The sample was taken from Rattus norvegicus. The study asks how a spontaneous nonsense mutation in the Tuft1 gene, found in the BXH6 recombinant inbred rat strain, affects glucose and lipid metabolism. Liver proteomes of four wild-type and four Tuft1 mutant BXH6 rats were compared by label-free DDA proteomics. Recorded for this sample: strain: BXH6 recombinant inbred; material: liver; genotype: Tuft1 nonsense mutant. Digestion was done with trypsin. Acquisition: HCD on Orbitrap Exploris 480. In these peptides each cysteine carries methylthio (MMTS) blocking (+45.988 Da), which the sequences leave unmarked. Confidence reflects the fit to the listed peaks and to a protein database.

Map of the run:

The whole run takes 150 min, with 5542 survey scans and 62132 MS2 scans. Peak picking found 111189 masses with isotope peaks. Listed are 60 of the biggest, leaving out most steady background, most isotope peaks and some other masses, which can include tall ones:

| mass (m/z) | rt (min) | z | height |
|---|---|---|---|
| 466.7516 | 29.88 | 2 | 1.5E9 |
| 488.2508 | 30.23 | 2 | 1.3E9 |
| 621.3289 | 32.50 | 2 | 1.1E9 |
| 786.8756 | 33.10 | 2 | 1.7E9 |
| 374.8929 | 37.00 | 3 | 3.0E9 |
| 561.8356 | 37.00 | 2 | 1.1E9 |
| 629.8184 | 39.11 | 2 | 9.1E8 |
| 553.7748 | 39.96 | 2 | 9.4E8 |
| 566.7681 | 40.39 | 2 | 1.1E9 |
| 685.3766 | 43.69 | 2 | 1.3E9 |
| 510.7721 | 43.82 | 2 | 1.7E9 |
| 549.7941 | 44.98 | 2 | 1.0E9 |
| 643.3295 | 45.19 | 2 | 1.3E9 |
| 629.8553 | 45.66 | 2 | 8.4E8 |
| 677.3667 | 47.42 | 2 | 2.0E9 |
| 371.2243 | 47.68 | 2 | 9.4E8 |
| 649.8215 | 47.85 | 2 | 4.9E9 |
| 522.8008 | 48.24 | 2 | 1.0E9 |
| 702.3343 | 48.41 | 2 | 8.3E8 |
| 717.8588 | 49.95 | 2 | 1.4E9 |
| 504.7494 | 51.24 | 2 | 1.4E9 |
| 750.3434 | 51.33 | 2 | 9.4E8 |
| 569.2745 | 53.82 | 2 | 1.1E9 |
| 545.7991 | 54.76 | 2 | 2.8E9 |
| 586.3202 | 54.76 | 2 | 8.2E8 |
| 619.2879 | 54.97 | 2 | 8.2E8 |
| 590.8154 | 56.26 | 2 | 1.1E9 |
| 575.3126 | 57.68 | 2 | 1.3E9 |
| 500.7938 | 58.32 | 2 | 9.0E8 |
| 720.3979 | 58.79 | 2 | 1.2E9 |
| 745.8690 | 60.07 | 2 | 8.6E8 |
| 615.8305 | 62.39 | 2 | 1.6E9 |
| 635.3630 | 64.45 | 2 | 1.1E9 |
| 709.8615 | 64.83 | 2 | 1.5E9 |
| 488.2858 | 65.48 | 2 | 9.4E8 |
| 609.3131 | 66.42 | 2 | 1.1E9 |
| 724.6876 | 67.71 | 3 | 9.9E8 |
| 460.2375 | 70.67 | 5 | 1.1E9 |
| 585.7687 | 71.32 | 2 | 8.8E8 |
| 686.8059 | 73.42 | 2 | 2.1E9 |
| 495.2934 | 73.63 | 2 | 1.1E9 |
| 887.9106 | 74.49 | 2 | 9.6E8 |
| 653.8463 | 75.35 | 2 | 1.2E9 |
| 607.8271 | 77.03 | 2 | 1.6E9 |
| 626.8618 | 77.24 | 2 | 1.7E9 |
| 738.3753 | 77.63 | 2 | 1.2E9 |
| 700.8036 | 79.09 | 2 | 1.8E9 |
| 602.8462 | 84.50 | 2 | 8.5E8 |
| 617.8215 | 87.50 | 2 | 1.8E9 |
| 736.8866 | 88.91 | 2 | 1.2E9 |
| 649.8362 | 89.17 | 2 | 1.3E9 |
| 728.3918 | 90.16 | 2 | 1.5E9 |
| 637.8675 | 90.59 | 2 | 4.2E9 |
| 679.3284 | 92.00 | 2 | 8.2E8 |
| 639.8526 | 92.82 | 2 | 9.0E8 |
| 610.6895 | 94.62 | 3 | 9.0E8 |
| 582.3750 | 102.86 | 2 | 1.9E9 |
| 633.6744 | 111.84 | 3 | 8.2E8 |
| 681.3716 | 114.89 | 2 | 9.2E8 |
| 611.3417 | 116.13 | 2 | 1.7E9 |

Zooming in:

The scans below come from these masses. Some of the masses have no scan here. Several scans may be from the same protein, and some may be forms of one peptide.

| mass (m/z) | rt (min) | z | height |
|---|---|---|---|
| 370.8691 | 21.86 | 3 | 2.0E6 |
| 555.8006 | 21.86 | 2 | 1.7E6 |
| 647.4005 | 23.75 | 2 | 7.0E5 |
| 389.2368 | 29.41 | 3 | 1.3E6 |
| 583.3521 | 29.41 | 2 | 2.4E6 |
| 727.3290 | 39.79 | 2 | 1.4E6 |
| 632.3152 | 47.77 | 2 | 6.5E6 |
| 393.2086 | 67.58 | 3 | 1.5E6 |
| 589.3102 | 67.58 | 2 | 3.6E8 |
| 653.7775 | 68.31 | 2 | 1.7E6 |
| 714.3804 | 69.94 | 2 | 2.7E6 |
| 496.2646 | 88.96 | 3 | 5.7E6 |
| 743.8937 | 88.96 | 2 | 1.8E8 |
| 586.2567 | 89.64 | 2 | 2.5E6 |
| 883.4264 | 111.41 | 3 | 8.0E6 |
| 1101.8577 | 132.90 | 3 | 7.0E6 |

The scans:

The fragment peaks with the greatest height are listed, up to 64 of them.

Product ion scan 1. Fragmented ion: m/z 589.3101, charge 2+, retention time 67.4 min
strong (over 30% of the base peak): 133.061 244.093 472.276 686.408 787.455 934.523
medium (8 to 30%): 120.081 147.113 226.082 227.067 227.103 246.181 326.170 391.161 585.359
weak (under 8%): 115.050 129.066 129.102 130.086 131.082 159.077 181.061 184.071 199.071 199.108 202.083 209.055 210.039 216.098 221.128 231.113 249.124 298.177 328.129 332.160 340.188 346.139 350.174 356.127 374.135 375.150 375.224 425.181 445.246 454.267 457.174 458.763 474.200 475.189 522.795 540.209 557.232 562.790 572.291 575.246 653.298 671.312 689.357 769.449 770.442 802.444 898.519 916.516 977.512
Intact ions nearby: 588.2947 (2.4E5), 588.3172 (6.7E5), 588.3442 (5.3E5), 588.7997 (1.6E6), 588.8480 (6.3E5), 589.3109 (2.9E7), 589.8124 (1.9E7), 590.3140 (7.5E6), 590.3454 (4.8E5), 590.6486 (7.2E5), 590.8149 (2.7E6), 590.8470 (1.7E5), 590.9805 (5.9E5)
Top hit: DQFTTLPEVK 0.99
Interpreted peaks: y1 = 147.113 | y2 = 246.181 | y3 = 375.224 | y4 = 472.276 | y5 = 585.359 | y6 = 686.408 | y7 = 787.455 | y8 = 934.523 | b2 = 244.093 | b3 = 391.161 | y1-H2O = 129.102 | y1-NH3 = 130.086 | y4-H2O = 454.267 | y7-H2O = 769.449 | y8-H2O = 916.516 | y8-H2O(2+) = 458.763 | y9-H2O(2+) = 522.795 | b2-H2O = 226.082 | b2-NH3 = 227.067 | b3-NH3 = 374.135 | b4-H2O = 474.200 | b5-H2O = 575.246 | a2 = 216.098 | internal PE-CO = 199.108 | internal FT-CO = 221.128 | internal PE = 227.103 | internal FT-H2O = 231.113 | internal FT = 249.124 | internal PEV = 326.170 | internal LPE = 340.188 | imm(F) = 120.081

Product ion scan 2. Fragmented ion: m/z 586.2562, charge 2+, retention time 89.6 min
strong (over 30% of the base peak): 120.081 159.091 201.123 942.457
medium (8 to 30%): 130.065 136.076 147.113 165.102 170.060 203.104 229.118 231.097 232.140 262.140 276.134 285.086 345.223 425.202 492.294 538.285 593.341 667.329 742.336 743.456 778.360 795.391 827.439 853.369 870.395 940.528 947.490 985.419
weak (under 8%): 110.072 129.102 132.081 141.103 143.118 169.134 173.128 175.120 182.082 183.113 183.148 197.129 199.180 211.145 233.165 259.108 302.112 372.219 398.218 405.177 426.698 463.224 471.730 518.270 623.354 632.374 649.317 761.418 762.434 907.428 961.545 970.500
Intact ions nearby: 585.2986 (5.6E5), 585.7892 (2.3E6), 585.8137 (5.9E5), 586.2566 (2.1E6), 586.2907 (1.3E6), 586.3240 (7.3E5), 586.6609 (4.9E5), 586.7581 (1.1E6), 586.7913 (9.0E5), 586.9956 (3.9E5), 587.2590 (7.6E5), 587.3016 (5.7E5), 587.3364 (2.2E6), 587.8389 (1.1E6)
Top hit: WDQCTFLGR 0.99
Interpreted peaks: y1 = 175.120 | y2 = 232.140 | y3 = 345.223 | y4 = 492.294 | y5 = 593.341 | y6 = 742.336 | y7 = 870.395 | y8 = 985.419 | b2 = 302.112 | y7-NH3 = 853.369 | y7-H2O(2+) = 426.698 | imm(F) = 120.081 | imm(W) = 159.091
Likely also present: DIFQEIYDK, charge 2, m/z 585.79; its peaks: y1 = 147.113 | b2 = 229.118 | y2 = 262.140 | y3 = 425.202 | y4 = 538.285 | y5 = 667.329 | y6 = 795.391 | y7 = 942.457

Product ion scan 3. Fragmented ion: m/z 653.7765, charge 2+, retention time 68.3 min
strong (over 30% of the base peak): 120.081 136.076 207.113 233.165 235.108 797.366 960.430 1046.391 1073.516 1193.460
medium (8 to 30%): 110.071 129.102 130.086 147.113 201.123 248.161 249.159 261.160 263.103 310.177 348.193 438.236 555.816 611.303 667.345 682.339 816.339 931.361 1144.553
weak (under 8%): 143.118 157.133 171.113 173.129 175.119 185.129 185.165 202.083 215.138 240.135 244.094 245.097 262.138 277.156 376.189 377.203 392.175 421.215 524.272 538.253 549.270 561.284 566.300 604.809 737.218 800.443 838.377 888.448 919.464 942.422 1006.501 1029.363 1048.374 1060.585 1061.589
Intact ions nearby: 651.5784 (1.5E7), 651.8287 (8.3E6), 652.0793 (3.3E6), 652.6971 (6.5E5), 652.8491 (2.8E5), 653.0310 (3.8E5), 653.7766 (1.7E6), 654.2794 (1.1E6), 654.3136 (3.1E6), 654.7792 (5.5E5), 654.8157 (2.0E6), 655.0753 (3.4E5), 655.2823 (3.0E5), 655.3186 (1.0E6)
Top hit: LFDDCTQQYK 0.99
Interpreted peaks: y1 = 147.113 | y2 = 310.177 | y3 = 438.236 | y4 = 566.300 | y5 = 667.345 | y6 = 816.339 | y7 = 931.361 | y8 = 1046.391 | y9 = 1193.460 | b2 = 261.160 | b3 = 376.189 | y1-H2O = 129.102 | y1-NH3 = 130.086 | y3-NH3 = 421.215 | y4-NH3 = 549.270 | y8-NH3 = 1029.363 | a2 = 233.165 | a3 = 348.193 | internal FD = 263.103 | imm(F) = 120.081 | imm(Y) = 136.076
Likely also present: YALYDASFETK, charge 2, m/z 654.31; its peaks: b2 = 235.108 | y2 = 248.161 | y3 = 377.203 | y4 = 524.272 | y5 = 611.303 | y6 = 682.339 | y7 = 797.366 | y8 = 960.430 | y9 = 1073.516 | y10 = 1144.553

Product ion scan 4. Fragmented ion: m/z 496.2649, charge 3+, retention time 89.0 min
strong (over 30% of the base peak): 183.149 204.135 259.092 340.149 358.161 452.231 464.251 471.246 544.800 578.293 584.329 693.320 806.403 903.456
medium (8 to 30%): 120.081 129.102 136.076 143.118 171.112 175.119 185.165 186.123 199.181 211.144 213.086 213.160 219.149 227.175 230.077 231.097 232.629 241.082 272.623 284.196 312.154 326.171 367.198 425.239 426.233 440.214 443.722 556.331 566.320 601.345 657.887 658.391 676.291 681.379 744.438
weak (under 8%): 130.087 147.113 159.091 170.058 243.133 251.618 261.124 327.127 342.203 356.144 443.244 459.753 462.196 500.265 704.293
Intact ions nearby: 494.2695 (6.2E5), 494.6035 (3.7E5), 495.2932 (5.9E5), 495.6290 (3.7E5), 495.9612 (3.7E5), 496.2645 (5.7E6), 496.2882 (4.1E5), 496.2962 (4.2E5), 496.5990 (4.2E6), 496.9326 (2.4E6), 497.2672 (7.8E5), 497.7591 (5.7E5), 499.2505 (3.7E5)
Top hit: EEVLLPLDNPYGK 0.99
Interpreted peaks: y1 = 147.113 | y2 = 204.135 | y3 = 367.198 | y4 = 464.251 | y4(2+) = 232.629 | y5 = 578.293 | y6 = 693.320 | y7 = 806.403 | y8 = 903.456 | y8(2+) = 452.231 | b2 = 259.092 | b3 = 358.161 | b4 = 471.246 | b5 = 584.329 | b6 = 681.379 | y1-H2O = 129.102 | y1-NH3 = 130.087 | y2-H2O = 186.123 | y6-NH3 = 676.291 | y8-NH3(2+) = 443.722 | y9-NH3(2+) = 500.265 | b2-H2O = 241.082 | b3-H2O = 340.149 | b5-H2O = 566.320 | a2 = 231.097 | a5 = 556.331 | internal LP-CO = 183.149 | internal VL-CO = 185.165 | internal LL-CO = 199.181 | internal LP = 211.144 | internal VL = 213.160 | internal LL = 227.175 | internal DN = 230.077 | internal PY = 261.124 | internal PLD = 326.171 | internal DNP = 327.127 | internal EVL = 342.203 | internal PLDN = 440.214 | imm(Y) = 136.076

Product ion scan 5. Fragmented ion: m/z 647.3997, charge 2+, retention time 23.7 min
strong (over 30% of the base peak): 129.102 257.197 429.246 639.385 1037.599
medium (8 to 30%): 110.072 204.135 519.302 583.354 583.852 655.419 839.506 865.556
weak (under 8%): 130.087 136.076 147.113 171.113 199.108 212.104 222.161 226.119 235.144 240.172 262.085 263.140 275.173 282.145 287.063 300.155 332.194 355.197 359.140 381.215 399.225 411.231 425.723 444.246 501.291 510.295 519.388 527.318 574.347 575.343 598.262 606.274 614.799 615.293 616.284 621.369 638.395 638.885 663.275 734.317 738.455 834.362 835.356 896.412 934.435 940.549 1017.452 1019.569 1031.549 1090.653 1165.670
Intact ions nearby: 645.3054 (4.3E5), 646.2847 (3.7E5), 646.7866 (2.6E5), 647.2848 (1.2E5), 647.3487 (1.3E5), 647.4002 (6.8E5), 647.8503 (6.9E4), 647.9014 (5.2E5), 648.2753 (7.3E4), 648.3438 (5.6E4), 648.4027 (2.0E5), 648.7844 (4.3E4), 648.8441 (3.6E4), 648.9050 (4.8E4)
Top hit: KKPTTVPLPQGK 0.99
Interpreted peaks: y1 = 147.113 | y2 = 204.135 | y3 = 332.194 | y4 = 429.246 | y6 = 639.385 | y7 = 738.455 | y8 = 839.506 | y9 = 940.549 | y10 = 1037.599 | y10(2+) = 519.302 | y11(2+) = 583.354 | b2 = 257.197 | b6 = 655.419 | b8 = 865.556 | b10 = 1090.653 | b11(2+) = 574.347 | y1-H2O = 129.102 | y1-NH3 = 130.087 | y10-H2O(2+) = 510.295 | b2-NH3 = 240.172 | p-H2O(2+) = 638.395 | p-NH3(2+) = 638.885 | internal PT-CO = 171.113 | internal PT = 199.108 | internal PQ = 226.119 | internal PTT-H2O = 282.145 | internal PTT = 300.155 | internal PTTV = 399.225 | y11(2+) iso1 = 583.852

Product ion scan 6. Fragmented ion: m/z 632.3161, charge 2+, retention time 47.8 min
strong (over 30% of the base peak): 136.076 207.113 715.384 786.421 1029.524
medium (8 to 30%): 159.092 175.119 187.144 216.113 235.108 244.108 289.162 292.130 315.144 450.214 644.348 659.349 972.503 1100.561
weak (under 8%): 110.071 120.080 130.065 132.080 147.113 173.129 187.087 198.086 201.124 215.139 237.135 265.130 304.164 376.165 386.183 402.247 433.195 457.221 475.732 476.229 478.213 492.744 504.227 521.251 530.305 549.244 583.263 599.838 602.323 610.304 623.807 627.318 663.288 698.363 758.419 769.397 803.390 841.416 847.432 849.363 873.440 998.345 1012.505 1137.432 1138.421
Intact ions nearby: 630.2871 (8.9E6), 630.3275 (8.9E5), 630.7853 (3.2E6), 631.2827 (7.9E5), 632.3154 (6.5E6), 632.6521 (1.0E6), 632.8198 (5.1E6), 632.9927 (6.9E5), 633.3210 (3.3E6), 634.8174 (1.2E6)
Top hit: YAGWAANQINR 0.99
Interpreted peaks: y1 = 175.119 | y2 = 289.162 | y3 = 402.247 | y4 = 530.305 | y5 = 644.348 | y6 = 715.384 | y7 = 786.421 | y8 = 972.503 | y9 = 1029.524 | y10 = 1100.561 | b2 = 235.108 | b3 = 292.130 | b4 = 478.213 | b5 = 549.244 | y5-NH3 = 627.318 | y6-NH3 = 698.363 | y7-NH3 = 769.397 | y9-NH3 = 1012.505 | a2 = 207.113 | a4 = 450.214 | a5 = 521.251 | p-NH3(2+) = 623.807 | internal GW-CO = 216.113 | internal GW = 244.108 | internal AGW = 315.144 | internal AGWA = 386.183 | imm(Y) = 136.076 | imm(W) = 159.092

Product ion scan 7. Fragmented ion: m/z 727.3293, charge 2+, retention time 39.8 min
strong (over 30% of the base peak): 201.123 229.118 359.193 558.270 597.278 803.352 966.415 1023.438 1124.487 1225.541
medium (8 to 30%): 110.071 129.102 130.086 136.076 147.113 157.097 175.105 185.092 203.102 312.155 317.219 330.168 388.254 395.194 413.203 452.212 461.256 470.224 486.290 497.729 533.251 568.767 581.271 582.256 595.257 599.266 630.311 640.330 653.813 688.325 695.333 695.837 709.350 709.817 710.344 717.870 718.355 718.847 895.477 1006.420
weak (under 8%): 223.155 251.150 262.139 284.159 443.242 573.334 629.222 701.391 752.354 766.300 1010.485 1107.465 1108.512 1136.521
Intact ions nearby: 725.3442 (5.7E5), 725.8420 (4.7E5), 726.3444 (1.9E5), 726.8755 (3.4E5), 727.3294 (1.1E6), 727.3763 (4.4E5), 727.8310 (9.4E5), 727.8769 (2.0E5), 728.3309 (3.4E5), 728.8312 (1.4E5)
Top hit: DLTTGYDSNQPDK 0.99
Interpreted peaks: y1 = 147.113 | y2 = 262.139 | y3 = 359.193 | y6 = 688.325 | y7 = 803.352 | y8 = 966.415 | y9 = 1023.438 | y10 = 1124.487 | y11 = 1225.541 | b2 = 229.118 | b3 = 330.168 | y1-H2O = 129.102 | y1-NH3 = 130.086 | y9-NH3 = 1006.420 | y10-NH3 = 1107.465 | b3-H2O = 312.155 | b4-H2O = 413.203 | b5-H2O = 470.224 | a2 = 201.123 | internal TT-H2O = 185.092 | internal TT = 203.102 | imm(Y) = 136.076

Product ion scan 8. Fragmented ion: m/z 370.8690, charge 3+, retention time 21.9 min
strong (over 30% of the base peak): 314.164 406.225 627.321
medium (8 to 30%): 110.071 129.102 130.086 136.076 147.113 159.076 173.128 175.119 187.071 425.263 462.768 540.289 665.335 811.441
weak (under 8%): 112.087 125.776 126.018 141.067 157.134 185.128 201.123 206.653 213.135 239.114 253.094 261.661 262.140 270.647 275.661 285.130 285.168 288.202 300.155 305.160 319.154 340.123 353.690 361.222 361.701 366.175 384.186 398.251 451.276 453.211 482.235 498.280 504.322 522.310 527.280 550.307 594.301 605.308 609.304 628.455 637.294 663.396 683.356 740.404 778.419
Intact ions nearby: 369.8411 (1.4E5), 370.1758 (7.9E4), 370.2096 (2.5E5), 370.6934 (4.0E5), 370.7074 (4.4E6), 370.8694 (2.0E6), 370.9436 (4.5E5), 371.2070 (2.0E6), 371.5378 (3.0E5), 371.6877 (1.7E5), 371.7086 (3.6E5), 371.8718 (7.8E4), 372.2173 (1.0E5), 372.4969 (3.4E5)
Top hit: DAIAGRPPADK 0.99
Interpreted peaks: y1 = 147.113 | y2 = 262.140 | y5 = 527.280 | y7 = 740.404 | y8 = 811.441 | y8(2+) = 406.225 | y9(2+) = 462.768 | y10(2+) = 498.280 | b2 = 187.071 | b3 = 300.155 | b8 = 778.419 | y1-H2O = 129.102 | y1-NH3 = 130.086 | y7-H2O(2+) = 361.701 | a2 = 159.076 | internal AGR = 285.168 | internal IAGR = 398.251 | imm(R-NH3) = 112.087

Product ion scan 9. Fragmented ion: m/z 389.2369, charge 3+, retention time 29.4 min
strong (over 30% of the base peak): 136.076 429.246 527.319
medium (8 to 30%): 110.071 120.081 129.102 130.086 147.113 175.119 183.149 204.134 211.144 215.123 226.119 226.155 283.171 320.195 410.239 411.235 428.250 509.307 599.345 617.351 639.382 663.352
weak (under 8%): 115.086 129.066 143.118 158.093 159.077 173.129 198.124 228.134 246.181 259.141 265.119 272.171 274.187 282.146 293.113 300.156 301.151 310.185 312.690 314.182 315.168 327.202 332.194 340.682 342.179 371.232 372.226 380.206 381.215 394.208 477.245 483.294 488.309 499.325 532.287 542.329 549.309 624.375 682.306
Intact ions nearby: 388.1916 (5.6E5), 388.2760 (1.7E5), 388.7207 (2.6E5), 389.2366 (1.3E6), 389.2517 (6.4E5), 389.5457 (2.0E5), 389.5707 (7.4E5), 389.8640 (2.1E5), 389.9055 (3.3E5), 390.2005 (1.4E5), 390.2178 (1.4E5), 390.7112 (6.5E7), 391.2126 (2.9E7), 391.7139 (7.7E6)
Compared with scan 5, the neutral mass is about 128.10 Da lighter. Recurring here: scan 5's y1, y2, y3, y4 and y6. Moved by the same mass: that scan's b6 to 527.319 (b5 here).
Top hit: KPTTVPLPQGK 0.99
Interpreted peaks: y1 = 147.113 | y2 = 204.134 | y3 = 332.194 | y4 = 429.246 | y5 = 542.329 | y6 = 639.382 | y6(2+) = 320.195 | b2 = 226.155 | b3 = 327.202 | b4 = 428.250 | b5 = 527.319 | b6 = 624.375 | b6(2+) = 312.690 | y1-H2O = 129.102 | y1-NH3 = 130.086 | y3-H2O = 314.182 | y3-NH3 = 315.168 | y4-H2O = 411.235 | b4-H2O = 410.239 | b5-H2O = 509.307 | a5 = 499.325 | internal PL-CO = 183.149 | internal PQ-CO = 198.124 | internal PL = 211.144 | internal PQ = 226.119 | internal PTT-H2O = 282.146 | internal PTT = 300.156

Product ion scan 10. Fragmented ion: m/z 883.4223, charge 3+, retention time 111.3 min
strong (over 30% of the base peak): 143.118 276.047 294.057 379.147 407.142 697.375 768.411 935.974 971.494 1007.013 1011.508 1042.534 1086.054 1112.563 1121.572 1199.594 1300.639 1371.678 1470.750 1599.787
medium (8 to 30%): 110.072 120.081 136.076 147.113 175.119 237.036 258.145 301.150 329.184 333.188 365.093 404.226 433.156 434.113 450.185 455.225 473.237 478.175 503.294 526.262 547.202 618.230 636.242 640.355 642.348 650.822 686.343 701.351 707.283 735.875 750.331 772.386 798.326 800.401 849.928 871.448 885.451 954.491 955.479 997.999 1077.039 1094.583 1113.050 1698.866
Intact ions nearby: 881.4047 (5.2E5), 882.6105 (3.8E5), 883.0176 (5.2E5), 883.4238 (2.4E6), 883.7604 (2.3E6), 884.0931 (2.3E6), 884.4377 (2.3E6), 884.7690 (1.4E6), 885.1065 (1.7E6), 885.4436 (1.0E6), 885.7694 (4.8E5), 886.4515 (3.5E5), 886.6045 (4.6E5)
Top hit: CSGIASAAATAVEVATSTGWAGHVAGTR 0.99
Interpreted peaks: y1 = 175.119 | y3 = 333.188 | y4 = 404.226 | y5 = 503.294 | y6 = 640.355 | y7 = 697.375 | y8 = 768.411 | y9 = 954.491 | y10 = 1011.508 | y11 = 1112.563 | y12 = 1199.594 | y13 = 1300.639 | y13(2+) = 650.822 | y14 = 1371.678 | y14(2+) = 686.343 | y15 = 1470.750 | y15(2+) = 735.875 | y16 = 1599.787 | y16(2+) = 800.401 | y17 = 1698.866 | y17(2+) = 849.928 | y18(2+) = 885.451 | y19(2+) = 935.974 | y20(2+) = 971.494 | y21(2+) = 1007.013 | y22(2+) = 1042.534 | y23(2+) = 1086.054 | y24(2+) = 1121.572 | b2 = 237.036 | b3 = 294.057 | b4 = 407.142 | b5 = 478.175 | b7 = 636.242 | b8 = 707.283 | y21-H2O(2+) = 997.999 | y23-H2O(2+) = 1077.039 | y24-NH3(2+) = 1113.050 | b3-H2O = 276.047 | b6-H2O = 547.202 | a4 = 379.147 | a5 = 450.185 | internal SGI = 258.145 | internal ASAA = 301.150 | internal SGIA = 329.184 | imm(H) = 110.072

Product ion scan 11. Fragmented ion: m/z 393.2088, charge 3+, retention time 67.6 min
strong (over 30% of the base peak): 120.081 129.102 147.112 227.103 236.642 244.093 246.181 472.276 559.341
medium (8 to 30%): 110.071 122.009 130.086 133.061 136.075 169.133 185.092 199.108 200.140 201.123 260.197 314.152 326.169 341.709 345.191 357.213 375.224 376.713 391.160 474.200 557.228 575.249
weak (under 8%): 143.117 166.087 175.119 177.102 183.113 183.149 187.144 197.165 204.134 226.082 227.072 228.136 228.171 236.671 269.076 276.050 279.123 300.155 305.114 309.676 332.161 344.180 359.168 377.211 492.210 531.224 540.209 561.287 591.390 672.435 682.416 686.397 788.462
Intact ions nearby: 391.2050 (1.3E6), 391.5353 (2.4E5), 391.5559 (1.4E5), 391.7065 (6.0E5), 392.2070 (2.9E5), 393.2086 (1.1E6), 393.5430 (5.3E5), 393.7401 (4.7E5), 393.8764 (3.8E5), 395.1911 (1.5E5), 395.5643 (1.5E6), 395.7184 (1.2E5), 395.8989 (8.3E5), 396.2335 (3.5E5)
Same neutral mass as scan 1, at another charge and at about the same time. The peaks in common include scan 1's b2, b3, y1, y2, y3 and y4.
Top hit: DQFTTLPEVK 0.99
Interpreted peaks: y1 = 147.112 | y2 = 246.181 | y3 = 375.224 | y4 = 472.276 | y4(2+) = 236.642 | b2 = 244.093 | b3 = 391.160 | b4 = 492.210 | y1-H2O = 129.102 | y1-NH3 = 130.086 | y2-H2O = 228.171 | y3-H2O = 357.213 | b2-H2O = 226.082 | b4-H2O = 474.200 | b5-H2O = 575.249 | internal PE-CO = 199.108 | internal PE = 227.103 | internal PEV = 326.169 | imm(F) = 120.081

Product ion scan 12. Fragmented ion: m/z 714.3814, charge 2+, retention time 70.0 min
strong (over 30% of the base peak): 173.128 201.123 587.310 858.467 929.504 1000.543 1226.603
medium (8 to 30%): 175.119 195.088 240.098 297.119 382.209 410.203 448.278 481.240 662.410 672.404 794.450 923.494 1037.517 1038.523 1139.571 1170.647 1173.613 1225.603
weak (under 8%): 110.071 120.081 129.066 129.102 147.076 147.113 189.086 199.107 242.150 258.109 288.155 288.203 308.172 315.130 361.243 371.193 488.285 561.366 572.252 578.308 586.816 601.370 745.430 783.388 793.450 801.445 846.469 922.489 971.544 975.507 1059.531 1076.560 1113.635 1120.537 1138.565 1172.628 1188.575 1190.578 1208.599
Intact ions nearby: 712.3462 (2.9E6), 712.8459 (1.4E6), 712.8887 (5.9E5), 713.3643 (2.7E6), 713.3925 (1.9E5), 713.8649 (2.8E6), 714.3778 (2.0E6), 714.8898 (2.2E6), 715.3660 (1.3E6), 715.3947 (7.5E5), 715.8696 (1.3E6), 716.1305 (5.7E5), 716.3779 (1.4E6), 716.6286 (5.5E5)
Top hit: EQGLAAGEAIAEIR 0.99
Interpreted peaks: y1 = 175.119 | y2 = 288.203 | y4 = 488.285 | y5 = 601.370 | y6 = 672.404 | y7 = 801.445 | y8 = 858.467 | y9 = 929.504 | y10 = 1000.543 | y11 = 1113.635 | y12 = 1170.647 | b2 = 258.109 | b3 = 315.130 | b2-H2O = 240.098 | b3-H2O = 297.119 | b4-H2O = 410.203 | b5-H2O = 481.240 | internal GLA = 242.150 | internal GEAI = 371.193
Likely also present: SISTDEMTLSTLK, charge 2, m/z 713.36; its peaks: y1 = 147.113 | b2 = 201.123 | b3 = 288.155 | y3 = 361.243 | y4 = 448.278 | y6 = 662.410 | y7 = 793.450 | y8 = 922.489 | y9 = 1037.517 | y10 = 1138.565 | y11 = 1225.603

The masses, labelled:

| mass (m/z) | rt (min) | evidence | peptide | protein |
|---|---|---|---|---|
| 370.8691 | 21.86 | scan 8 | DAIAGRPPADK | Atl3 |
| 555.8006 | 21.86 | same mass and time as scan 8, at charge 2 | DAIAGRPPADK | Atl3 |
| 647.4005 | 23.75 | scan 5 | KKPTTVPLPQGK | Sec63 |
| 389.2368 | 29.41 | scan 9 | KPTTVPLPQGK | Sec63 |
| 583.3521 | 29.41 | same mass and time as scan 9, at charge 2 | KPTTVPLPQGK | Sec63 |
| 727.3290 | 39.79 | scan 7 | DLTTGYDSNQPDK | Pgm2 |
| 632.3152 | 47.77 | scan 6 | YAGWAANQINR | Emc2 |
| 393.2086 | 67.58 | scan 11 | DQFTTLPEVK | Uox |
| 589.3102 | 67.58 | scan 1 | DQFTTLPEVK | Uox |
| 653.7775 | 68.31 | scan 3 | LFDDCTQQYK | Ppp2r5d |
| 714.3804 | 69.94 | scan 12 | EQGLAAGEAIAEIR | Dusp23 |
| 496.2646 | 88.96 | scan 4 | EEVLLPLDNPYGK | Uox |
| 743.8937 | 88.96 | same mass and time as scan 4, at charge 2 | EEVLLPLDNPYGK | Uox |
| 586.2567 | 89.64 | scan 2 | WDQCTFLGR | Sfxn2 |
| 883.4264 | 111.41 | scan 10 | CSGIASAAATAVEVATSTGWAGHVAGTR | Qprt |
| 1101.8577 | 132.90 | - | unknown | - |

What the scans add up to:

- Scans 1, 4 and 11: 2 peptides of Uricase (Uox, P09118). These scans cover residues 176-185 and 278-290 of its 303 residues.
- Scans 5 and 9: 2 peptides of SEC63 homolog, protein translocation regulator (Sec63, A0A8I5ZYJ9). These scans cover residues 534-545 of its 760 residues.